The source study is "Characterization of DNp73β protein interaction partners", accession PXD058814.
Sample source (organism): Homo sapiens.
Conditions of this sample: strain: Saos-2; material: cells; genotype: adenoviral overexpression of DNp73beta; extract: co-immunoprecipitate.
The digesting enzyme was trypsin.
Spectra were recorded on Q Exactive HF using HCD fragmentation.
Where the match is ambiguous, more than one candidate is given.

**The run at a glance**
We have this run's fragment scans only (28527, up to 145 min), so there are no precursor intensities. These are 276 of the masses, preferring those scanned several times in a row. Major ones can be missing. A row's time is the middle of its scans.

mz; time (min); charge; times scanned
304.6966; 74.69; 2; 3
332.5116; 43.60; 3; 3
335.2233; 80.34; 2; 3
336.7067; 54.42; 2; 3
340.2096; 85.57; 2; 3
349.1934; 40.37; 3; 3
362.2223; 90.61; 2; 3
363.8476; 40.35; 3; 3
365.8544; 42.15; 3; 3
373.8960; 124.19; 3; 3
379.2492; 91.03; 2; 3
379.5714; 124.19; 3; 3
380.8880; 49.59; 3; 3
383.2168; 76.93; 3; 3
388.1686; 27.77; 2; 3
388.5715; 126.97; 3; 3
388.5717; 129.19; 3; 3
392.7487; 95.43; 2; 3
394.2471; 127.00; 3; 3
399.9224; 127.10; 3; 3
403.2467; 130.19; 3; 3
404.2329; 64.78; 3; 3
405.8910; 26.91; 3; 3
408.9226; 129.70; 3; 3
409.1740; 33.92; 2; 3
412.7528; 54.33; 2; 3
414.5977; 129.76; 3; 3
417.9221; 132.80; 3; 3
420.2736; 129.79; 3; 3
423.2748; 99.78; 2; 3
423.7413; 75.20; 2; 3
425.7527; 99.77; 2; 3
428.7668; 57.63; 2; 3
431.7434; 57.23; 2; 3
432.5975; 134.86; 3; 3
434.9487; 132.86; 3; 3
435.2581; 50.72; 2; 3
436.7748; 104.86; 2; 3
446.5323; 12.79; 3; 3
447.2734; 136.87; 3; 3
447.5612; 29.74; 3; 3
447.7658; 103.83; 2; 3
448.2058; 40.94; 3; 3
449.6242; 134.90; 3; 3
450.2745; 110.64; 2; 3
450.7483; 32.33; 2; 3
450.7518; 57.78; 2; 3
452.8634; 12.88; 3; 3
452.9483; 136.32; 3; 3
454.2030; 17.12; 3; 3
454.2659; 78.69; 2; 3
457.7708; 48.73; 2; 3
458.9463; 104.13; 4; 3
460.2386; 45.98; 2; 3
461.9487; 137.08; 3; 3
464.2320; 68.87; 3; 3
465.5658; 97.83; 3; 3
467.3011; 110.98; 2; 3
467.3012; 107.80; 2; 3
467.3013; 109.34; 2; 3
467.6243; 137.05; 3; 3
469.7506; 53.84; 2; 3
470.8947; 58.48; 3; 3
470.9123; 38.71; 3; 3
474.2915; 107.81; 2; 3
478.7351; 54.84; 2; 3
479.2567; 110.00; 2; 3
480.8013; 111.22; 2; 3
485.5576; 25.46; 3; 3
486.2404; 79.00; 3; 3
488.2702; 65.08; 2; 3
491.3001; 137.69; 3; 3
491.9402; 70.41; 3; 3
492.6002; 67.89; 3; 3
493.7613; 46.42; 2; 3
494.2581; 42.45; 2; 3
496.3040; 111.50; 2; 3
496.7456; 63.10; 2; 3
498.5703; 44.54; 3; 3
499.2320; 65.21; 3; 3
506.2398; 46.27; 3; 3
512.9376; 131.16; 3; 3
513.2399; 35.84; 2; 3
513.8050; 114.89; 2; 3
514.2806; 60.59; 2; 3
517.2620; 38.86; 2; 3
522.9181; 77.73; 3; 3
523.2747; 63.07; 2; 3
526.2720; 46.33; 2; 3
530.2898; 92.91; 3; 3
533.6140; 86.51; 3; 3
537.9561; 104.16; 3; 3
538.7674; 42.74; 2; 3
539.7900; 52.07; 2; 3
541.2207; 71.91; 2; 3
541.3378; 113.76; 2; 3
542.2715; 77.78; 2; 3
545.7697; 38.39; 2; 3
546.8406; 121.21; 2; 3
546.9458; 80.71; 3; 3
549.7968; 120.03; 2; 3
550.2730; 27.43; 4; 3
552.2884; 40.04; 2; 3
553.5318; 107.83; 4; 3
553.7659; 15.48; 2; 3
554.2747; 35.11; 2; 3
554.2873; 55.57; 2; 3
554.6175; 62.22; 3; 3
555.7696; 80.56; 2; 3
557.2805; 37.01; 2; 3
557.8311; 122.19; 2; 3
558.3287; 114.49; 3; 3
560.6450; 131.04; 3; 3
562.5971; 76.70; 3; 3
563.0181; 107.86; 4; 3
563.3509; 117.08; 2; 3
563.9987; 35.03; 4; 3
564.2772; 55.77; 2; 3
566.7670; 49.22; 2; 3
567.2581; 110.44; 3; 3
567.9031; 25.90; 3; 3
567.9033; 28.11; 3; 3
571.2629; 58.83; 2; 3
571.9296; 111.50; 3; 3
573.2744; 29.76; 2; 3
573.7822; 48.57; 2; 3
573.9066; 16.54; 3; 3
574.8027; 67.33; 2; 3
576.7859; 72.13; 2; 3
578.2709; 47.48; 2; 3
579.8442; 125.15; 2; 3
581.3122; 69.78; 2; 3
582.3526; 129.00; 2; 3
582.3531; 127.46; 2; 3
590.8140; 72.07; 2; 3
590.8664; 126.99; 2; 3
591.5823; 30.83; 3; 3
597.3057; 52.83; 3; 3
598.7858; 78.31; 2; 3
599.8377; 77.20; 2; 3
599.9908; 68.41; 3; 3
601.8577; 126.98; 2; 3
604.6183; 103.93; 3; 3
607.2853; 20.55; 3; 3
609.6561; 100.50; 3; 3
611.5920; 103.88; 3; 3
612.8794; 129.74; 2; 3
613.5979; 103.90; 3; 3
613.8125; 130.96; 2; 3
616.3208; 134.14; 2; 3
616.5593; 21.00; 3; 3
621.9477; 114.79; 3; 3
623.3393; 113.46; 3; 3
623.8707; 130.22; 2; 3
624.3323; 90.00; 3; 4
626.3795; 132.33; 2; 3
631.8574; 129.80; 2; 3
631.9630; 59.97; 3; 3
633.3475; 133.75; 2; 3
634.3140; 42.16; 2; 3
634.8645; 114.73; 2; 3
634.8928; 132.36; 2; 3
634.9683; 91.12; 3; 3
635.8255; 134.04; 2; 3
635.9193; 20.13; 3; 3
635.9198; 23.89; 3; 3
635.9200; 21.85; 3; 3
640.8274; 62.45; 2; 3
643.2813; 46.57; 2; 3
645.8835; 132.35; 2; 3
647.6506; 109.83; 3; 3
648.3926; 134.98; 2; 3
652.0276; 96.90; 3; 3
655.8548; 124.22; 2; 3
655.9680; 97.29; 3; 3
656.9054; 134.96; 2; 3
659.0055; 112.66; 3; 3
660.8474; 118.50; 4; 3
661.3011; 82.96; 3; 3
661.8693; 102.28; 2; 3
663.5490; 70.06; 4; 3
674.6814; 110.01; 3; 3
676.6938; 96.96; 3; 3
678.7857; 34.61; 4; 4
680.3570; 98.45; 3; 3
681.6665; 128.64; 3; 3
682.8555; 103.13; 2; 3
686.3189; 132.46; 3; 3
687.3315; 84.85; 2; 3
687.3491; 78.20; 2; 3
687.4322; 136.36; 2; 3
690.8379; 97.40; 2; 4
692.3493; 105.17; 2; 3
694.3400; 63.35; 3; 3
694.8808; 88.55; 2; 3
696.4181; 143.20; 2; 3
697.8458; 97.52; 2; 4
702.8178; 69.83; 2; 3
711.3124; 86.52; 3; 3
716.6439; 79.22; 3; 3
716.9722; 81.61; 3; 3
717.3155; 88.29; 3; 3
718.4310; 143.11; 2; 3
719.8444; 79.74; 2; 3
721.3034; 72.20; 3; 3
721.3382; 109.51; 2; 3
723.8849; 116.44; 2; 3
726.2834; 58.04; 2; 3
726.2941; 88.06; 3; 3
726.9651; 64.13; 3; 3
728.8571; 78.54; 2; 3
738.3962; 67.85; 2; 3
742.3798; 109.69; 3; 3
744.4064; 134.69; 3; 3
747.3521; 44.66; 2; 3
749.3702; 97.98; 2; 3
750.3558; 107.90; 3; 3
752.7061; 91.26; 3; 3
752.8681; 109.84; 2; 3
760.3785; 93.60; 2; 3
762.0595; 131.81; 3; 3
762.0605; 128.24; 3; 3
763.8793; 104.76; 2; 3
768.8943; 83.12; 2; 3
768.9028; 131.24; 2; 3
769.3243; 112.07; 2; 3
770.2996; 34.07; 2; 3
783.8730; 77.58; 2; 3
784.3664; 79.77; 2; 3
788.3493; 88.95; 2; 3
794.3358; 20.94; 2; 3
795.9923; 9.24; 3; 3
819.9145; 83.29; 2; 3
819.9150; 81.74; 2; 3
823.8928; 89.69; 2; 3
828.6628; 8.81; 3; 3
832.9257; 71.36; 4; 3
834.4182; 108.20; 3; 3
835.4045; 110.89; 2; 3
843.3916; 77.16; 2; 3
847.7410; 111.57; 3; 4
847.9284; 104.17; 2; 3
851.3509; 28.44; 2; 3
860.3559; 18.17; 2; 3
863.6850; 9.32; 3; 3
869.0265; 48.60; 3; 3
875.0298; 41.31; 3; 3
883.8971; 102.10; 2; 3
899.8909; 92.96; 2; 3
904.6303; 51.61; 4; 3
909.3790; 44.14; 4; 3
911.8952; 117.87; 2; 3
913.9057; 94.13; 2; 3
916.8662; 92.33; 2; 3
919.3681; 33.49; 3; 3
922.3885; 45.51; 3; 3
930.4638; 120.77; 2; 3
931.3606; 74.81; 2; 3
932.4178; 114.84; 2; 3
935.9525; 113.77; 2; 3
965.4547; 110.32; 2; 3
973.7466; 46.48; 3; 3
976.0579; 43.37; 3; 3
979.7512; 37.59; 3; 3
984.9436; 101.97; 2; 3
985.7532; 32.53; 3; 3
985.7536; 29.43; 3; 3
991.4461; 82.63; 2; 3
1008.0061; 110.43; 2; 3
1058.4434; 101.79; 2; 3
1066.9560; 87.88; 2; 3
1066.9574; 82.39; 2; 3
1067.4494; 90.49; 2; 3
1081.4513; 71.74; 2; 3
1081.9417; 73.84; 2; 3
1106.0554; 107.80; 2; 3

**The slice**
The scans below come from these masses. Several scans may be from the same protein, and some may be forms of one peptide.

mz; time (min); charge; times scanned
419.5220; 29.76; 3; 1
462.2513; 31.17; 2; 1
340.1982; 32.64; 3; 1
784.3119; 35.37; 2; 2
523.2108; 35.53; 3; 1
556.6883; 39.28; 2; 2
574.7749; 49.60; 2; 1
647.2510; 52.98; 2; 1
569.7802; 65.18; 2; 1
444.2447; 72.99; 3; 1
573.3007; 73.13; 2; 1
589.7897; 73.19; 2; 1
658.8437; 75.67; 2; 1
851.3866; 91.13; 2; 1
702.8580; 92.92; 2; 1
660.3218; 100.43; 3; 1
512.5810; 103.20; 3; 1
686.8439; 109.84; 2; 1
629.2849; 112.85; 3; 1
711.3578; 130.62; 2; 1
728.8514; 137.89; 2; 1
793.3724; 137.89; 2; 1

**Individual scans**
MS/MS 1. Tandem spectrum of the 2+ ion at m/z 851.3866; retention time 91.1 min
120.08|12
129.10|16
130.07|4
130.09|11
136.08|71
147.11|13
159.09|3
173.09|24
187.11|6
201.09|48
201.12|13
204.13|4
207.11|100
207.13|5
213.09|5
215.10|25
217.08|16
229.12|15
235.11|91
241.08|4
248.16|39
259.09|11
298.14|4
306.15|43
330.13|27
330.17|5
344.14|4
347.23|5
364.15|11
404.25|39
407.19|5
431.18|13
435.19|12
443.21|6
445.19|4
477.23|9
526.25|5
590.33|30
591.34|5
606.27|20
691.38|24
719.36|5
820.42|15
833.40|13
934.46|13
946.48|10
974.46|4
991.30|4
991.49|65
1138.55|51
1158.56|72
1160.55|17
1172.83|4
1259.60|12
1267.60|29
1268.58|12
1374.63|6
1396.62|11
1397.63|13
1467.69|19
What each peak is:
147.11 → y_1+
248.16 → y_2+
347.23 → y_3+
404.25 → y_4+
590.33 → y_5+
691.38 → y_6+
820.42 → y_7+
934.46 → y_8+
991.49 → y_9+
1138.55 → y_10+
1267.60 → y_11+
1396.62 → y_12+
1467.69 → y_13+
235.11 → b_2+
306.15 → b_3+
435.19 → b_4+
129.10 → y_1-H2O+
130.09 → y_1-NH3+
974.46 → y_9-NH3+
207.11 → a_2+
407.19 → a_4+
173.09 → int(AE-CO)
201.09 → int(AE)
201.12 → int(VT)
241.08 → int(EE-H2O)
259.09 → int(EE)
330.13 → int(AEE)
364.15 → int(YAE)
120.08 → F immonium
136.08 → Y immonium
159.09 → W immonium
1397.63 → y_12+ M+1
Candidate peptides:
1. AYAEEFGNETWGVTK - 0.90
From: Calreticulin (CALR, P27797)

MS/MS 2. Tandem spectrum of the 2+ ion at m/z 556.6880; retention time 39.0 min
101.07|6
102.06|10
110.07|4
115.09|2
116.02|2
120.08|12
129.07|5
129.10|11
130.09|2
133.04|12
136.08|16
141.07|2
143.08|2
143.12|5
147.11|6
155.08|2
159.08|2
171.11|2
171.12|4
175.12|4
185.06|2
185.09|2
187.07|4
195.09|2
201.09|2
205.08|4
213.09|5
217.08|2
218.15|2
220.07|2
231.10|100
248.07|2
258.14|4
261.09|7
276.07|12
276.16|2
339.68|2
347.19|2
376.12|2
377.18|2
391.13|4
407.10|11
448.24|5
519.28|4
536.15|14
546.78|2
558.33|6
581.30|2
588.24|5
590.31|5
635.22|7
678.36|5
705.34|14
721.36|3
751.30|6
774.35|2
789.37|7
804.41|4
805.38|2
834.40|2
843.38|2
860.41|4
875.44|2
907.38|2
What each peak is:
231.10 → y_2+
391.13 → y_3+
276.07 → b_2+
407.10 → b_3+
536.15 → b_4+
635.22 → b_5+
213.09 → y_2-H2O+
133.04 → a_1+
248.07 → a_2+
261.09 → int(ME)
376.12 → int(DME)
102.06 → E immonium
Candidate peptides:
1. C(cam)DMEVSC(cam)PD - 0.99
From: Progranulin (GRN, P28799)

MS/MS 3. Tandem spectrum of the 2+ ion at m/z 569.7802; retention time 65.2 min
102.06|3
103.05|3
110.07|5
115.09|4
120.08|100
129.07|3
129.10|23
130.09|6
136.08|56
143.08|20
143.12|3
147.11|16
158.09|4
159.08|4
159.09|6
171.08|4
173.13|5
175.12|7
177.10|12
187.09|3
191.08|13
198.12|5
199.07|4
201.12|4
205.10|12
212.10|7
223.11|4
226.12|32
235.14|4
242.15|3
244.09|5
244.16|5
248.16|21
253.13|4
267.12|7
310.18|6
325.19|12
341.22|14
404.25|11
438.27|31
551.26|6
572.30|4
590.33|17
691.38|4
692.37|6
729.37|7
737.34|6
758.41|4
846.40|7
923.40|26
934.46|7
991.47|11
Compared with scan 1, this peptide measures about 563.21 Da lighter. The peaks in common include that scan's y_1+, y_2+, y_4+, y_5+, y_6+, y_8+ and y_9+.
What each peak is:
147.11 → y_1+
248.16 → y_2+
404.25 → y_4+
590.33 → y_5+
691.38 → y_6+
934.46 → y_8+
991.47 → y_9+
205.10 → b_2+
129.10 → y_1-H2O+
130.09 → y_1-NH3+
187.09 → b_2-H2O+
177.10 → a_2+
102.06 → E immonium
120.08 → F immonium
159.09 → W immonium
Candidate peptides:
1. FGNETWGVTK - 0.99
From: Calreticulin (CALR, P27797)

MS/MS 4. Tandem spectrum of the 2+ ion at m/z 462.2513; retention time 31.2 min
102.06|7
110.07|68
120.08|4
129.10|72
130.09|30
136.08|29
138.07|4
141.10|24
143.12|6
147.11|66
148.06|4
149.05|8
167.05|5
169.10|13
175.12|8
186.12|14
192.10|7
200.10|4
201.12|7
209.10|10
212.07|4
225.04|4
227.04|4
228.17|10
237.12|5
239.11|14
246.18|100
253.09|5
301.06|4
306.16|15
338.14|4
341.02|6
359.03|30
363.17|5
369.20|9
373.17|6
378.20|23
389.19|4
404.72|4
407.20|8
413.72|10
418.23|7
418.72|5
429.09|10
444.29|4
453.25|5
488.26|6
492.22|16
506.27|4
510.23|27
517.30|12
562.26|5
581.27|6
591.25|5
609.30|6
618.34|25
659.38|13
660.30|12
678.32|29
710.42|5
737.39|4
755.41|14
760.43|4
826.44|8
What each peak is:
147.11 → y_1+
246.18 → y_2+
418.23 → y_4+
517.30 → y_5+
618.34 → y_6+
755.41 → y_7+
378.20 → y_7++
826.44 → y_8+
413.72 → y_8++
169.10 → b_2+
306.16 → b_3+
407.20 → b_4+
506.27 → b_5+
678.32 → b_7+
129.10 → y_1-H2O+
130.09 → y_1-NH3+
228.17 → y_2-H2O+
737.39 → y_7-H2O+
369.20 → y_7-H2O++
404.72 → y_8-H2O++
488.26 → b_5-H2O+
660.30 → b_7-H2O+
141.10 → a_2+
453.25 → precursor-H2O++
201.12 → int(TV)
209.10 → int(AH)
239.11 → int(HT)
373.17 → int(TVGD)
110.07 → H immonium
Candidate peptides:
1. PAHTVGDVK - 0.99
From: Progranulin (GRN, P28799)

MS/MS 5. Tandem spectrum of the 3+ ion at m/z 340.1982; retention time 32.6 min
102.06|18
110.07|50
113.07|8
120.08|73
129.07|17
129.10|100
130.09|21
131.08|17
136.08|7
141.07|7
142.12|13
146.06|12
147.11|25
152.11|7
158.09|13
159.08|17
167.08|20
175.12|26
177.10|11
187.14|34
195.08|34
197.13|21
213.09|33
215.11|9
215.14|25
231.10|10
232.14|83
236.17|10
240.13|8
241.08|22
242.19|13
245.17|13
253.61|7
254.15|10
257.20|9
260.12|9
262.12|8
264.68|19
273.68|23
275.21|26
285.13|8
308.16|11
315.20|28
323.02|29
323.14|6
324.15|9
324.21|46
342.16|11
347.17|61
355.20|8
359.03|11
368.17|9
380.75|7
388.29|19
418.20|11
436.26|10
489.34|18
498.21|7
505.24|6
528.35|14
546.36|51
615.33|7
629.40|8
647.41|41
What each peak is: -
Candidate peptides: unassigned

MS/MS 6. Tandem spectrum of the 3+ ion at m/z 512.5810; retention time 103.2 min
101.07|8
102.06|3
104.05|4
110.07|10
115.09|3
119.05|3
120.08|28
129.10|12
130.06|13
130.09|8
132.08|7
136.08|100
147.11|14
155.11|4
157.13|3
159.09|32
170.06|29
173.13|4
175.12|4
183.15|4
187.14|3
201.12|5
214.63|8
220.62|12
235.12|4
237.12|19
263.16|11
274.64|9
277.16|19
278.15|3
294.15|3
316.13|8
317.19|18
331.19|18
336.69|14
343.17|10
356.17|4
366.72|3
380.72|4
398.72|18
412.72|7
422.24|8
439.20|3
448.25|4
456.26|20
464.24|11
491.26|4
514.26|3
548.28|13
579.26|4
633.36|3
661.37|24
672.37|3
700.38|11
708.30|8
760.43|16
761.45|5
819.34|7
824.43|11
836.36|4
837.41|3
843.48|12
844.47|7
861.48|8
What each peak is:
147.11 → y_1+
278.15 → y_2+
464.24 → y_3+
579.26 → y_4+
708.30 → y_5+
836.36 → y_6+
343.17 → b_3+
456.26 → b_4+
277.16 → b_5++
700.38 → b_6+
129.10 → y_1-H2O+
130.09 → y_1-NH3+
819.34 → y_6-NH3+
101.07 → Q immonium
102.06 → E immonium
104.05 → M immonium
120.08 → F immonium
159.09 → W immonium
Candidate peptides:
1. ADRIPFQEDWMK - 0.99
From: GDP-fucose protein O-fucosyltransferase 2 (POFUT2, Q9Y2G5)

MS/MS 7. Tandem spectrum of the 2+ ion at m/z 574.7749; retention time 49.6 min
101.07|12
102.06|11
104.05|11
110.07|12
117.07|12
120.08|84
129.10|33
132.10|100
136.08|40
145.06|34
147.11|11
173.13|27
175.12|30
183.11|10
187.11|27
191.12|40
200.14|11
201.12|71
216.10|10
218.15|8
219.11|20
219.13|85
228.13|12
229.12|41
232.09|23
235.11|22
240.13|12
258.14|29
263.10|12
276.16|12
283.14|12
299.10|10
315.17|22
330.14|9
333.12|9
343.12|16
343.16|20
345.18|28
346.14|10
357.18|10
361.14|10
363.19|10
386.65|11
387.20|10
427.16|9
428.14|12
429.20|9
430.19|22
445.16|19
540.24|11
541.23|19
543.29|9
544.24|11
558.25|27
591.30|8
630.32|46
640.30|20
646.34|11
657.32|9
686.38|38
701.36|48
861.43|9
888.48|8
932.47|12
What each peak is:
132.10 → y_1+
219.13 → y_2+
276.16 → y_3+
363.19 → y_4+
591.30 → y_6+
229.12 → b_2+
343.16 → b_3+
430.19 → b_4+
558.25 → b_5+
657.32 → b_6+
258.14 → y_3-H2O+
345.18 → y_4-H2O+
540.24 → b_5-H2O+
541.23 → b_5-NH3+
640.30 → b_6-NH3+
201.12 → a_2+
315.17 → a_3+
117.07 → int(SG-CO)
145.06 → int(SG)
200.14 → int(QV-CO)
216.10 → int(SQ)
228.13 → int(QV)
232.09 → int(SGS)
330.14 → int(NSQ)
357.18 → int(QVE)
361.14 → int(ESGS)
445.16 → int(DNSQ)
101.07 → Q immonium
102.06 → E immonium
Candidate peptides:
1. IDNSQVESGSL - 0.99
From: Calreticulin (CALR, P27797)

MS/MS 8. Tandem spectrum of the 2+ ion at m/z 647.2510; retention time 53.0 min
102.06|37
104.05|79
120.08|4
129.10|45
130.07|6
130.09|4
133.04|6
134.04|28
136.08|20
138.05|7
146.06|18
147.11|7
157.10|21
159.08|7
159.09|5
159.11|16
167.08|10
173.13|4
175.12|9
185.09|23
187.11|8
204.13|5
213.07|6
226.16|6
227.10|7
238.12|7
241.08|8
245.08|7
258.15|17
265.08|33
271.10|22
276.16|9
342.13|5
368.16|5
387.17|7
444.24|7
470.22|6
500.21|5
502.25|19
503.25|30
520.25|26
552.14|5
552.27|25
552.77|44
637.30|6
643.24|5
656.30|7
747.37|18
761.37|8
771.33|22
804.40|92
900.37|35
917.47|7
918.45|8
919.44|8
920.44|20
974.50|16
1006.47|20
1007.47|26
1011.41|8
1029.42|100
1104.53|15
What each peak is:
134.04 → y_1+
265.08 → y_2+
226.16 → b_2+
470.22 → b_4+
656.30 → b_5+
771.33 → b_6+
900.37 → b_7+
1029.42 → b_8+
1011.41 → b_8-H2O+
342.13 → int(PED)
643.24 → int(PEDWD)
102.06 → E immonium
104.05 → M immonium
159.09 → W immonium
Candidate peptides:
1. KPEDWDEEMD - 0.99
From: Calreticulin (CALR, P27797)

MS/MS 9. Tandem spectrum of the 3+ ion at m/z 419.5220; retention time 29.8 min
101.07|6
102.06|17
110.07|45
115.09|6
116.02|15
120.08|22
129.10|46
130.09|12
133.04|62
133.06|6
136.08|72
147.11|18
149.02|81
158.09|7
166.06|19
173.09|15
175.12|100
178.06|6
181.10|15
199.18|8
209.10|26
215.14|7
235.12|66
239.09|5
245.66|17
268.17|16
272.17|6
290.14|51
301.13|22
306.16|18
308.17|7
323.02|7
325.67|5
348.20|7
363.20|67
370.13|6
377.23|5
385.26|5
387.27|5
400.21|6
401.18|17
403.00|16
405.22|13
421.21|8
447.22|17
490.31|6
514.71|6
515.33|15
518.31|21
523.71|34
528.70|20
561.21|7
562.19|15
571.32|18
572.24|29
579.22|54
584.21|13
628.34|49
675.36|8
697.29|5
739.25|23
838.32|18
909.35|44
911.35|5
What each peak is:
175.12 → y_1+
290.14 → y_2+
579.22 → y_4+
739.25 → y_5+
370.13 → y_5++
838.32 → y_6+
909.35 → y_7+
523.71 → y_8++
572.24 → y_9++
348.20 → b_3+
518.31 → b_5+
158.09 → y_1-NH3+
561.21 → y_4-H2O+
562.19 → y_4-NH3+
514.71 → y_8-H2O++
490.31 → a_5+
306.16 → int(PHA)
308.17 → int(HAV)
405.22 → int(PHAV)
102.06 → E immonium
110.07 → H immonium
133.04 → C(cam) immonium
Candidate peptides:
1. LPHAVC(cam)C(cam)EDR - 0.99
From: Progranulin (GRN, P28799)

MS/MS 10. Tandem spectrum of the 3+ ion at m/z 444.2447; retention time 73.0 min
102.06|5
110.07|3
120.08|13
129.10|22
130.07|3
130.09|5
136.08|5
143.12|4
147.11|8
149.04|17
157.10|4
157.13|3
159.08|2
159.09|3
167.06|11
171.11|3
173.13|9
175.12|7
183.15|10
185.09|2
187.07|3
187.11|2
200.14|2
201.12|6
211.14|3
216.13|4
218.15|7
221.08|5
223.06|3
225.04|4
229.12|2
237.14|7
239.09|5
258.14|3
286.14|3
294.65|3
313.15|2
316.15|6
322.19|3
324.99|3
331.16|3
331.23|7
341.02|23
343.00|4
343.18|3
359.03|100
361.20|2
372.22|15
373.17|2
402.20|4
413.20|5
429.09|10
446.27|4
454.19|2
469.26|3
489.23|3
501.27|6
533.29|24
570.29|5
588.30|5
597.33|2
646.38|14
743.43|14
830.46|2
What each peak is: -
Candidate peptides: no confident match

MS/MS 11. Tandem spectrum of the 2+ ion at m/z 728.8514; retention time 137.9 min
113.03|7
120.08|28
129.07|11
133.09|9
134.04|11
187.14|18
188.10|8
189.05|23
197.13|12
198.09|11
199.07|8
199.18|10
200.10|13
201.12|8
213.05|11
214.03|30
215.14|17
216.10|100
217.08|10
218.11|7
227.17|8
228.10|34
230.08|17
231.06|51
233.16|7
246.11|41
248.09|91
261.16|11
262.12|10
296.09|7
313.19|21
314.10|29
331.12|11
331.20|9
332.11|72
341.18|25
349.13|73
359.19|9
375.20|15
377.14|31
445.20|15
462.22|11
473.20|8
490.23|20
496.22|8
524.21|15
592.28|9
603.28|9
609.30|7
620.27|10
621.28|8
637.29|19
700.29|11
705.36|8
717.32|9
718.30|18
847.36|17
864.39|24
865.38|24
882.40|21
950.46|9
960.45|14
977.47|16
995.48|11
What each peak is:
134.04 → y_1+
248.09 → y_2+
349.13 → y_3+
462.22 → y_4+
246.11 → b_3+
359.19 → b_4+
621.28 → b_6+
882.40 → b_8+
995.48 → b_9+
230.08 → y_2-H2O+
231.06 → y_2-NH3+
331.12 → y_3-H2O+
332.11 → y_3-NH3+
445.20 → y_4-NH3+
228.10 → b_3-H2O+
341.18 → b_4-H2O+
603.28 → b_6-H2O+
717.32 → b_7-H2O+
718.30 → b_7-NH3+
864.39 → b_8-H2O+
865.38 → b_8-NH3+
977.47 → b_9-H2O+
218.11 → a_3+
331.20 → a_4+
187.14 → int(TI-CO)
188.10 → int(TN-CO)
197.13 → int(TI-H2O)
198.09 → int(TN-H2O)
199.18 → int(LI-CO)
215.14 → int(TI)
216.10 → int(TN)
227.17 → int(LI)
233.16 → int(IF-CO)
261.16 → int(IF)
262.12 → int(NF)
375.20 → int(NFL)
377.14 → int(FDN)
490.23 → int(IFDN)
524.21 → int(FDNF)
120.08 → F immonium
Candidate peptides:
1. SGTIFDNFLITND - 0.99
From: Calreticulin (CALR, P27797)

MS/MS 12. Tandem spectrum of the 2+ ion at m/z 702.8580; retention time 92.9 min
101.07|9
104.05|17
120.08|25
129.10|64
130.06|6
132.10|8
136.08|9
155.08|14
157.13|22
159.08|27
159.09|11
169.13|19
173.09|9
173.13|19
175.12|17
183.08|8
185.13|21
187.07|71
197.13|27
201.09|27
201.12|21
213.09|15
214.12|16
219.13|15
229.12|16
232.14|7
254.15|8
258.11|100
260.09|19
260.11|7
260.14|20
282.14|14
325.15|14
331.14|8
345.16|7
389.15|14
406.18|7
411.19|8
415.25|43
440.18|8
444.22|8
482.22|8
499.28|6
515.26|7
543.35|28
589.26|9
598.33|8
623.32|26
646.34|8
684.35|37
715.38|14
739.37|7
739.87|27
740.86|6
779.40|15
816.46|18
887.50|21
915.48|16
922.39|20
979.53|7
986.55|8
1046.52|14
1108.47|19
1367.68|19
What each peak is: -
Candidate peptides: unknown

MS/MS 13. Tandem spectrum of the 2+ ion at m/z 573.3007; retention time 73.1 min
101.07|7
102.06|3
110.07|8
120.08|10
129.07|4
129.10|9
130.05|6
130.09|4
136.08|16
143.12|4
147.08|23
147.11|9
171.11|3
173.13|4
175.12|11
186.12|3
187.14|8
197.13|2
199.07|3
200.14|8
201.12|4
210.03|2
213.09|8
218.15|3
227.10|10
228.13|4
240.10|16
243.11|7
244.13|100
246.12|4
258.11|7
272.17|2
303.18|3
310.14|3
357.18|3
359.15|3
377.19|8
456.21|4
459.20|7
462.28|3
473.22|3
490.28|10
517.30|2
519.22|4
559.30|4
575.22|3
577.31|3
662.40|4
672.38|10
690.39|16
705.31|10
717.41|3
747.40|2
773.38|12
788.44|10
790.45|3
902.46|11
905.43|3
What each peak is:
147.08 → y_1+
244.13 → y_2+
359.15 → y_3+
456.21 → y_4+
377.19 → b_4+
490.28 → b_5+
577.31 → b_6+
690.39 → b_7+
902.46 → b_9+
129.07 → y_1-H2O+
130.05 → y_1-NH3+
227.10 → y_2-NH3+
559.30 → b_6-H2O+
672.38 → b_7-H2O+
462.28 → a_5+
662.40 → a_7+
173.13 → int(LS-CO)
201.12 → int(LS)
213.09 → int(PD)
310.14 → int(PDP)
101.07 → Q immonium
110.07 → H immonium
Candidate peptides:
1. APAHLSLPDPQ - 0.99
From: Progranulin (GRN, P28799)

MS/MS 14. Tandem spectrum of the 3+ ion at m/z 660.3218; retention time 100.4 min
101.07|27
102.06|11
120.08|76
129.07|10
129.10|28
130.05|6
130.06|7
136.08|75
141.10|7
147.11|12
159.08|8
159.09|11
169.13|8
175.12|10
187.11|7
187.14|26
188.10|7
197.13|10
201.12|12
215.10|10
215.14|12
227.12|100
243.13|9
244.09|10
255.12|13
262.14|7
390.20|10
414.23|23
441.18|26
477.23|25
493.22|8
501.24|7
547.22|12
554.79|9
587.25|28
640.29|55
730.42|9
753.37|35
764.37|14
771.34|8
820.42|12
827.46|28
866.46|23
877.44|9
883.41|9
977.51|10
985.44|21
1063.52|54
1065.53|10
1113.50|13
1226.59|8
What each peak is:
147.11 → y_1+
262.14 → y_2+
390.20 → y_3+
477.23 → y_4+
640.29 → y_5+
753.37 → y_6+
866.46 → y_7+
215.10 → b_2+
985.44 → b_8+
493.22 → b_8++
1113.50 → b_9+
1226.59 → b_10+
129.10 → y_1-H2O+
187.11 → a_2+
101.07 → Q immonium
102.06 → E immonium
136.08 → Y immonium
Candidate peptides:
1. VDERPC(cam)IDQLLYSQDK - 0.99
From: GDP-fucose protein O-fucosyltransferase 2 (POFUT2, Q9Y2G5)

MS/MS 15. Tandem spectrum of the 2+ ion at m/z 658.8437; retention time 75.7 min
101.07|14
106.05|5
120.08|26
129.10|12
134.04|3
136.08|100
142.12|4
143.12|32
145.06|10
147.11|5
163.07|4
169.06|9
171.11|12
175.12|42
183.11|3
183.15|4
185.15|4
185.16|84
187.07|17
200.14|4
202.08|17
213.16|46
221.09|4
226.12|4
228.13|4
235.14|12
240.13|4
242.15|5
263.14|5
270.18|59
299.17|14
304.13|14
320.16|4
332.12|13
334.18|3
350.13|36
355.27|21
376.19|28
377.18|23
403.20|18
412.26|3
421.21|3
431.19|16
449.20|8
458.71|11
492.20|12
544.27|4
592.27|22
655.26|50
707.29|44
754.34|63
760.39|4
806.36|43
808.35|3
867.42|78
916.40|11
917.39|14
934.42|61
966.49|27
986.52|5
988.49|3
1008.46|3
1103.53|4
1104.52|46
What each peak is:
175.12 → y_1+
376.19 → y_4+
592.27 → y_6+
707.29 → y_7+
806.36 → y_8+
934.42 → y_9+
1104.52 → y_11+
213.16 → b_2+
270.18 → b_3+
916.40 → y_9-H2O+
917.39 → y_9-NH3+
458.71 → y_9-H2O++
185.16 → a_2+
143.12 → int(LG-CO)
145.06 → int(GS)
171.11 → int(LG)
200.14 → int(QV-CO)
202.08 → int(GSG)
228.13 → int(QV)
242.15 → int(IQ)
299.17 → int(GIQ)
412.26 → int(LGIQ)
101.07 → Q immonium
Candidate peptides:
1. VLGIQVDTDGSGR - 0.99
From: DNA replication licensing factor MCM5 (MCM5, P33992)

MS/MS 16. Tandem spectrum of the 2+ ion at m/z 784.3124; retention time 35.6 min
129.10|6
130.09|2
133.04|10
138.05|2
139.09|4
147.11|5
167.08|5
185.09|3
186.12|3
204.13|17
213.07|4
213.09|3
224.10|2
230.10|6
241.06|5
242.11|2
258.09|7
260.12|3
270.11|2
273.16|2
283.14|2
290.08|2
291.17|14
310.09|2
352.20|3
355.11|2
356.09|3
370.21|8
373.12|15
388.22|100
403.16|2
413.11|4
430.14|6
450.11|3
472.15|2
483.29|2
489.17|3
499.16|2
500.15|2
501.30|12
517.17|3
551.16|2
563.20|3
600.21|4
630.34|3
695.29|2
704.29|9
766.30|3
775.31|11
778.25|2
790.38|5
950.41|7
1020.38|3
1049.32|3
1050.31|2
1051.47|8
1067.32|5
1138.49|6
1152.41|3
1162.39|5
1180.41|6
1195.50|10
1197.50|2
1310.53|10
What each peak is:
147.11 → y_1+
204.13 → y_2+
291.17 → y_3+
388.22 → y_4+
501.30 → y_5+
630.34 → y_6+
790.38 → y_7+
950.41 → y_8+
1051.47 → y_9+
1138.49 → y_10+
1195.50 → y_11+
1310.53 → y_12+
704.29 → y_13++
258.09 → b_2+
373.12 → b_3+
430.14 → b_4+
517.17 → b_5+
778.25 → b_7+
1067.32 → b_9+
1180.41 → b_10+
129.10 → y_1-H2O+
130.09 → y_1-NH3+
186.12 → y_2-H2O+
273.16 → y_3-H2O+
370.21 → y_4-H2O+
483.29 → y_5-H2O+
695.29 → y_13-H2O++
355.11 → b_3-H2O+
499.16 → b_5-H2O+
600.21 → b_6-H2O+
1049.32 → b_9-H2O+
1162.39 → b_10-H2O+
133.04 → a_1+
230.10 → a_2+
489.17 → a_5+
1152.41 → a_10+
775.31 → precursor-H2O++
167.08 → int(PS-H2O)
185.09 → int(PS)
213.09 → int(PD)
224.10 → int(PSG-H2O)
242.11 → int(PSG)
270.11 → int(PDG)
290.08 → int(C(cam)E)
403.16 → int(C(cam)EL)
450.11 → int(C(cam)C(cam)E)
551.16 → int(TC(cam)C(cam)E)
563.20 → int(C(cam)C(cam)EL)
Candidate peptides:
1. C(cam)PDGSTC(cam)C(cam)ELPSGK - 0.99
From: Progranulin (GRN, P28799)

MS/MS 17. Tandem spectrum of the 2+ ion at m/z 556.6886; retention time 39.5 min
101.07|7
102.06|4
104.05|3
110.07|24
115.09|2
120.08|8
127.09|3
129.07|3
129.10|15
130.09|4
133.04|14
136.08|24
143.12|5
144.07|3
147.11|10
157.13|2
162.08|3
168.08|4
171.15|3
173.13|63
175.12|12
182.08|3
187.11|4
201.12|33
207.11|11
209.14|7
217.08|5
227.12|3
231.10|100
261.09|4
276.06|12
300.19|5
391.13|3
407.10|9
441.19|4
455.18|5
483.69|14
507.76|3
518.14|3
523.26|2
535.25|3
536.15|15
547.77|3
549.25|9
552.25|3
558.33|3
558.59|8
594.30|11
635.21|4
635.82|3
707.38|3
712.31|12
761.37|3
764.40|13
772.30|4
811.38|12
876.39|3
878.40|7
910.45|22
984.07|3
Same precursor as scan 2. The peaks in common include that scan's b_2+, b_3+, b_4+, b_5+, y_2+ and y_3+.
What each peak is:
231.10 → y_2+
391.13 → y_3+
276.06 → b_2+
407.10 → b_3+
536.15 → b_4+
635.21 → b_5+
518.14 → b_4-H2O+
133.04 → a_1+
102.06 → E immonium
104.05 → M immonium
Candidate peptides:
1. C(cam)DMEVSC(cam)PD - 0.99
From: Progranulin (GRN, P28799)

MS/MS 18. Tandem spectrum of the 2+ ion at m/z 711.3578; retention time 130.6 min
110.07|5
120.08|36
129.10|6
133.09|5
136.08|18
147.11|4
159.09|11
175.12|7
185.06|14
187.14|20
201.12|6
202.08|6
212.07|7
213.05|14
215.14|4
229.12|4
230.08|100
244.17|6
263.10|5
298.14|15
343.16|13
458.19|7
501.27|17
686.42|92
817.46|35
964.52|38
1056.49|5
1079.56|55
What each peak is:
175.12 → y_1+
686.42 → y_6+
817.46 → y_7+
964.52 → y_8+
1079.56 → y_9+
230.08 → b_2+
343.16 → b_3+
458.19 → b_4+
212.07 → b_2-H2O+
213.05 → b_2-NH3+
202.08 → a_2+
187.14 → int(TI-CO)
201.12 → int(LS)
215.14 → int(TI)
229.12 → int(ID)
263.10 → int(DF)
120.08 → F immonium
Candidate peptides:
1. DNIDFMPTILSR - 0.99
From: DNA replication licensing factor MCM5 (MCM5, P33992)

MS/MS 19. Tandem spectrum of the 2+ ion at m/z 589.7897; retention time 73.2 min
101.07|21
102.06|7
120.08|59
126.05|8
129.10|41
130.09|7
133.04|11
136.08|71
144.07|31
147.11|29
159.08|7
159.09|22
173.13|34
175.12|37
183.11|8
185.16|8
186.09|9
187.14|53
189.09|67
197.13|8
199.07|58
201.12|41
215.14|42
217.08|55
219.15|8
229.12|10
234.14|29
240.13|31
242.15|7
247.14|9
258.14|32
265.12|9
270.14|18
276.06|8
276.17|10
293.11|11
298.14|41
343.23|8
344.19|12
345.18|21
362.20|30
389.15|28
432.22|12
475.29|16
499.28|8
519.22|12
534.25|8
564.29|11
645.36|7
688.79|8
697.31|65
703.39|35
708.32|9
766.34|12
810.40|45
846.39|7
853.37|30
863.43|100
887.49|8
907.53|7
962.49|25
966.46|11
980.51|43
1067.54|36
What each peak is:
147.11 → y_1+
234.14 → y_2+
362.20 → y_3+
475.29 → y_4+
703.39 → y_6+
863.43 → y_7+
432.22 → y_7++
962.49 → y_8+
217.08 → b_2+
129.10 → y_1-H2O+
130.09 → y_1-NH3+
344.19 → y_3-H2O+
345.18 → y_3-NH3+
199.07 → b_2-H2O+
298.14 → b_3-H2O+
189.09 → a_2+
389.15 → int(C(cam)DL)
101.07 → Q immonium
133.04 → C(cam) immonium
Candidate peptides:
1. DTVC(cam)DLIQSK - 0.99
From: Progranulin (GRN, P28799)

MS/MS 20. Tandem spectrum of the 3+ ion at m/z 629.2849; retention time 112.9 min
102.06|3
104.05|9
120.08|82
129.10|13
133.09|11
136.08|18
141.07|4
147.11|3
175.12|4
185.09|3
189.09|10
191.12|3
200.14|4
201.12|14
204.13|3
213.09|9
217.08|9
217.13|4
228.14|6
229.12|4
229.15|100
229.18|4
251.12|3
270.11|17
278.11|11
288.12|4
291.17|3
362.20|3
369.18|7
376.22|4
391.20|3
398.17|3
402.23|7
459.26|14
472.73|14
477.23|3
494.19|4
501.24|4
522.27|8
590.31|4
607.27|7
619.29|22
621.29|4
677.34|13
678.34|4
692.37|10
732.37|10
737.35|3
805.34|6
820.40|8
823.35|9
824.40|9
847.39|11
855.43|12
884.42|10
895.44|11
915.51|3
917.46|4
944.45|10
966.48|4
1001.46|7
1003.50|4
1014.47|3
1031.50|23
What each peak is:
147.11 → y_1+
402.23 → y_4+
459.26 → y_5+
619.29 → y_6+
732.37 → y_7+
847.39 → y_8+
944.45 → y_9+
472.73 → y_9++
1001.46 → y_10+
501.24 → y_10++
217.08 → b_2+
494.19 → b_4+
607.27 → b_5+
129.10 → y_1-H2O+
189.09 → a_2+
270.11 → int(GPD)
391.20 → int(YNI)
102.06 → E immonium
104.05 → M immonium
120.08 → F immonium
136.08 → Y immonium
Candidate peptides:
1. SEYNIMFGPDIC(cam)GPGTK - 0.99
From: Calreticulin (CALR, P27797)

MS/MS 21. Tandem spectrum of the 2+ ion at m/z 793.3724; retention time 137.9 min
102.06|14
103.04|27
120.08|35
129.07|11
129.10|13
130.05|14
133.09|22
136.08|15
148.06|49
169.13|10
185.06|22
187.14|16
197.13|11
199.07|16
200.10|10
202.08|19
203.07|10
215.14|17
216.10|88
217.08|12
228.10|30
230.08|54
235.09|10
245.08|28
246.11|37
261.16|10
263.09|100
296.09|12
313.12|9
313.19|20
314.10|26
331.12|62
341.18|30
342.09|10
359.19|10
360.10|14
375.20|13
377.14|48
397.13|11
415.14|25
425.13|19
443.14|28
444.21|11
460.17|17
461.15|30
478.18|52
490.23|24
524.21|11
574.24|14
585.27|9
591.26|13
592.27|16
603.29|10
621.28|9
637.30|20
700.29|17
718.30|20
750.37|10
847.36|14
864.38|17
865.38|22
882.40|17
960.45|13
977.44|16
Relative to scan 11, the neutral mass is about 129.04 Da heavier. The peaks in common include scan 11's b_3+, b_4+, b_6+ and b_8+. Shifted by that mass: scan 11's y_1+ to 263.09 (y_2+ here), y_2+ to 377.14 (y_3+ here), y_3+ to 478.18 (y_4+ here), y_4+ to 591.26 (y_5+ here).
What each peak is:
148.06 → y_1+
263.09 → y_2+
377.14 → y_3+
478.18 → y_4+
591.26 → y_5+
246.11 → b_3+
359.19 → b_4+
621.28 → b_6+
882.40 → b_8+
130.05 → y_1-H2O+
245.08 → y_2-H2O+
360.10 → y_3-NH3+
460.17 → y_4-H2O+
461.15 → y_4-NH3+
574.24 → y_5-NH3+
228.10 → b_3-H2O+
341.18 → b_4-H2O+
718.30 → b_7-NH3+
864.38 → b_8-H2O+
865.38 → b_8-NH3+
187.14 → int(TI-CO)
197.13 → int(TI-H2O)
202.08 → int(DN-CO)
215.14 → int(TI)
216.10 → int(TN)
230.08 → int(DN)
261.16 → int(IF)
313.12 → int(TND-H2O)
331.12 → int(TND)
375.20 → int(NFL)
444.21 → int(ITND)
490.23 → int(IFDN)
524.21 → int(FDNF)
102.06 → E immonium
120.08 → F immonium
Candidate peptides:
1. SGTIFDNFLITNDE - 0.99
From: Calreticulin (CALR, P27797)

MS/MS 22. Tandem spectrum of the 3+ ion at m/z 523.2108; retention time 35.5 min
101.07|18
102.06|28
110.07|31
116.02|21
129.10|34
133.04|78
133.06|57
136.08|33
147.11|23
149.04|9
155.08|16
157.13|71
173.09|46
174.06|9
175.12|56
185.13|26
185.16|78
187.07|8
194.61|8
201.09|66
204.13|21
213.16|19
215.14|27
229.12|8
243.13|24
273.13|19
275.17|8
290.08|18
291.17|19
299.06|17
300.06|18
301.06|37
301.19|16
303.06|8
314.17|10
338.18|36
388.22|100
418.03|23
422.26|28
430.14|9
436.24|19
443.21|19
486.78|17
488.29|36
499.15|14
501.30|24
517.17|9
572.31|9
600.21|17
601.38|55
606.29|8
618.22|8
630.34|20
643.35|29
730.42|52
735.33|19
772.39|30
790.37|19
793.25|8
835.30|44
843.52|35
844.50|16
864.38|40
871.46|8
The same neutral mass as scan 16, in a different charge state and at about the same time. Recurring here: that scan's b_5+, y_1+, y_2+, y_3+, y_4+, y_5+, y_6+ and y_7+.
What each peak is:
147.11 → y_1+
204.13 → y_2+
291.17 → y_3+
388.22 → y_4+
194.61 → y_4++
501.30 → y_5+
630.34 → y_6+
790.37 → y_7+
430.14 → b_4+
517.17 → b_5+
618.22 → b_6+
129.10 → y_1-H2O+
499.15 → b_5-H2O+
600.21 → b_6-H2O+
133.04 → a_1+
102.06 → E immonium
Candidate peptides:
1. C(cam)PDGSTC(cam)C(cam)ELPSGK - 0.99
From: Progranulin (GRN, P28799)

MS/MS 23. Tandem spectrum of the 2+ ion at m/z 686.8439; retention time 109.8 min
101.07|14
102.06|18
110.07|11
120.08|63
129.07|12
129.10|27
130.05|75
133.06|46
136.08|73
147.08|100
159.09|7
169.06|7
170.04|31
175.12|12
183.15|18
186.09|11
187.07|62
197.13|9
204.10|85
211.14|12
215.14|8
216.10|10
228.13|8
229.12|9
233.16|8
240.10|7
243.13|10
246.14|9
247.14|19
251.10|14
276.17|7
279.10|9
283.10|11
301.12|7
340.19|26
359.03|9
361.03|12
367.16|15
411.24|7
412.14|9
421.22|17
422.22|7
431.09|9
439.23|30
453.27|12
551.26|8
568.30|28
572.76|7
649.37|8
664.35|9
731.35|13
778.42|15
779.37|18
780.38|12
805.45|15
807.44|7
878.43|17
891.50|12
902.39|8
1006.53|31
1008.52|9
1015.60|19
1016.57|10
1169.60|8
What each peak is:
147.08 → y_1+
204.10 → y_2+
367.16 → y_3+
276.17 → b_2+
439.23 → b_3+
649.37 → b_5+
778.42 → b_6+
891.50 → b_7+
1006.53 → b_8+
1169.60 → b_9+
129.07 → y_1-H2O+
130.05 → y_1-NH3+
186.09 → y_2-H2O+
187.07 → y_2-NH3+
421.22 → b_3-H2O+
411.24 → a_3+
183.15 → int(PL-CO)
211.14 → int(PL)
215.14 → int(LE-CO)
229.12 → int(ID)
243.13 → int(LE)
251.10 → int(DY-CO)
279.10 → int(DY)
340.19 → int(PLE)
453.27 → int(PLEI)
568.30 → int(PLEID)
101.07 → Q immonium
102.06 → E immonium
120.08 → F immonium
136.08 → Y immonium
Candidate peptides:
1. KFYPLEIDYGQ - 0.99
From: Poly [ADP-ribose] polymerase 1 (PARP1, P09874)

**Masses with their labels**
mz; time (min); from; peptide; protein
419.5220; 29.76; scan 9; LPHAVC(cam)C(cam)EDR; GRN
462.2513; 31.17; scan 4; PAHTVGDVK; GRN
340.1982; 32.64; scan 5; not assigned; -
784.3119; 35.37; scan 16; C(cam)PDGSTC(cam)C(cam)ELPSGK; GRN
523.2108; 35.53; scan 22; C(cam)PDGSTC(cam)C(cam)ELPSGK; GRN
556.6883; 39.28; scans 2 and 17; C(cam)DMEVSC(cam)PD; GRN
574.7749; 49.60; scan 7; IDNSQVESGSL; CALR
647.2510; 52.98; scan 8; KPEDWDEEMD; CALR
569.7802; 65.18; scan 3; FGNETWGVTK; CALR
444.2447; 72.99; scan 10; not assigned; -
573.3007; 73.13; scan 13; APAHLSLPDPQ; GRN
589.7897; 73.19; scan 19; DTVC(cam)DLIQSK; GRN
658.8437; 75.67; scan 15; VLGIQVDTDGSGR; MCM5
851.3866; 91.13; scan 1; AYAEEFGNETWGVTK; CALR
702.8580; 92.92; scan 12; not assigned; -
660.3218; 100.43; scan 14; VDERPC(cam)IDQLLYSQDK; POFUT2
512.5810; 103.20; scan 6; ADRIPFQEDWMK; POFUT2
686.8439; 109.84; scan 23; KFYPLEIDYGQ; PARP1
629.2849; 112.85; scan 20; SEYNIMFGPDIC(cam)GPGTK; CALR
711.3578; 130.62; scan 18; DNIDFMPTILSR; MCM5
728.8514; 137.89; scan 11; SGTIFDNFLITND; CALR
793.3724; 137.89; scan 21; SGTIFDNFLITNDE; CALR

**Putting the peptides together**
- Scans 1, 3, 7, 8, 11, 20 and 21: 7 peptides of Calreticulin (CALR, P27797). These scans cover residues 126-142, 186-196, 249-258 and 323-351 of its 417 residues.
- Scans 2, 4, 9, 13, 16, 17, 19 and 22: 6 peptides of Progranulin (GRN, P28799). These scans cover residues 215-228, 250-259, 275-292, 348-358 and 469-478 of its 593 residues.
- Scans 6 and 14: 2 peptides of GDP-fucose protein O-fucosyltransferase 2 (POFUT2, Q9Y2G5). These scans cover residues 156-171 and 264-275 of its 429 residues.
- Scans 15 and 18: 2 peptides of DNA replication licensing factor MCM5 (MCM5, P33992). These scans cover residues 296-308 and 502-513 of its 734 residues.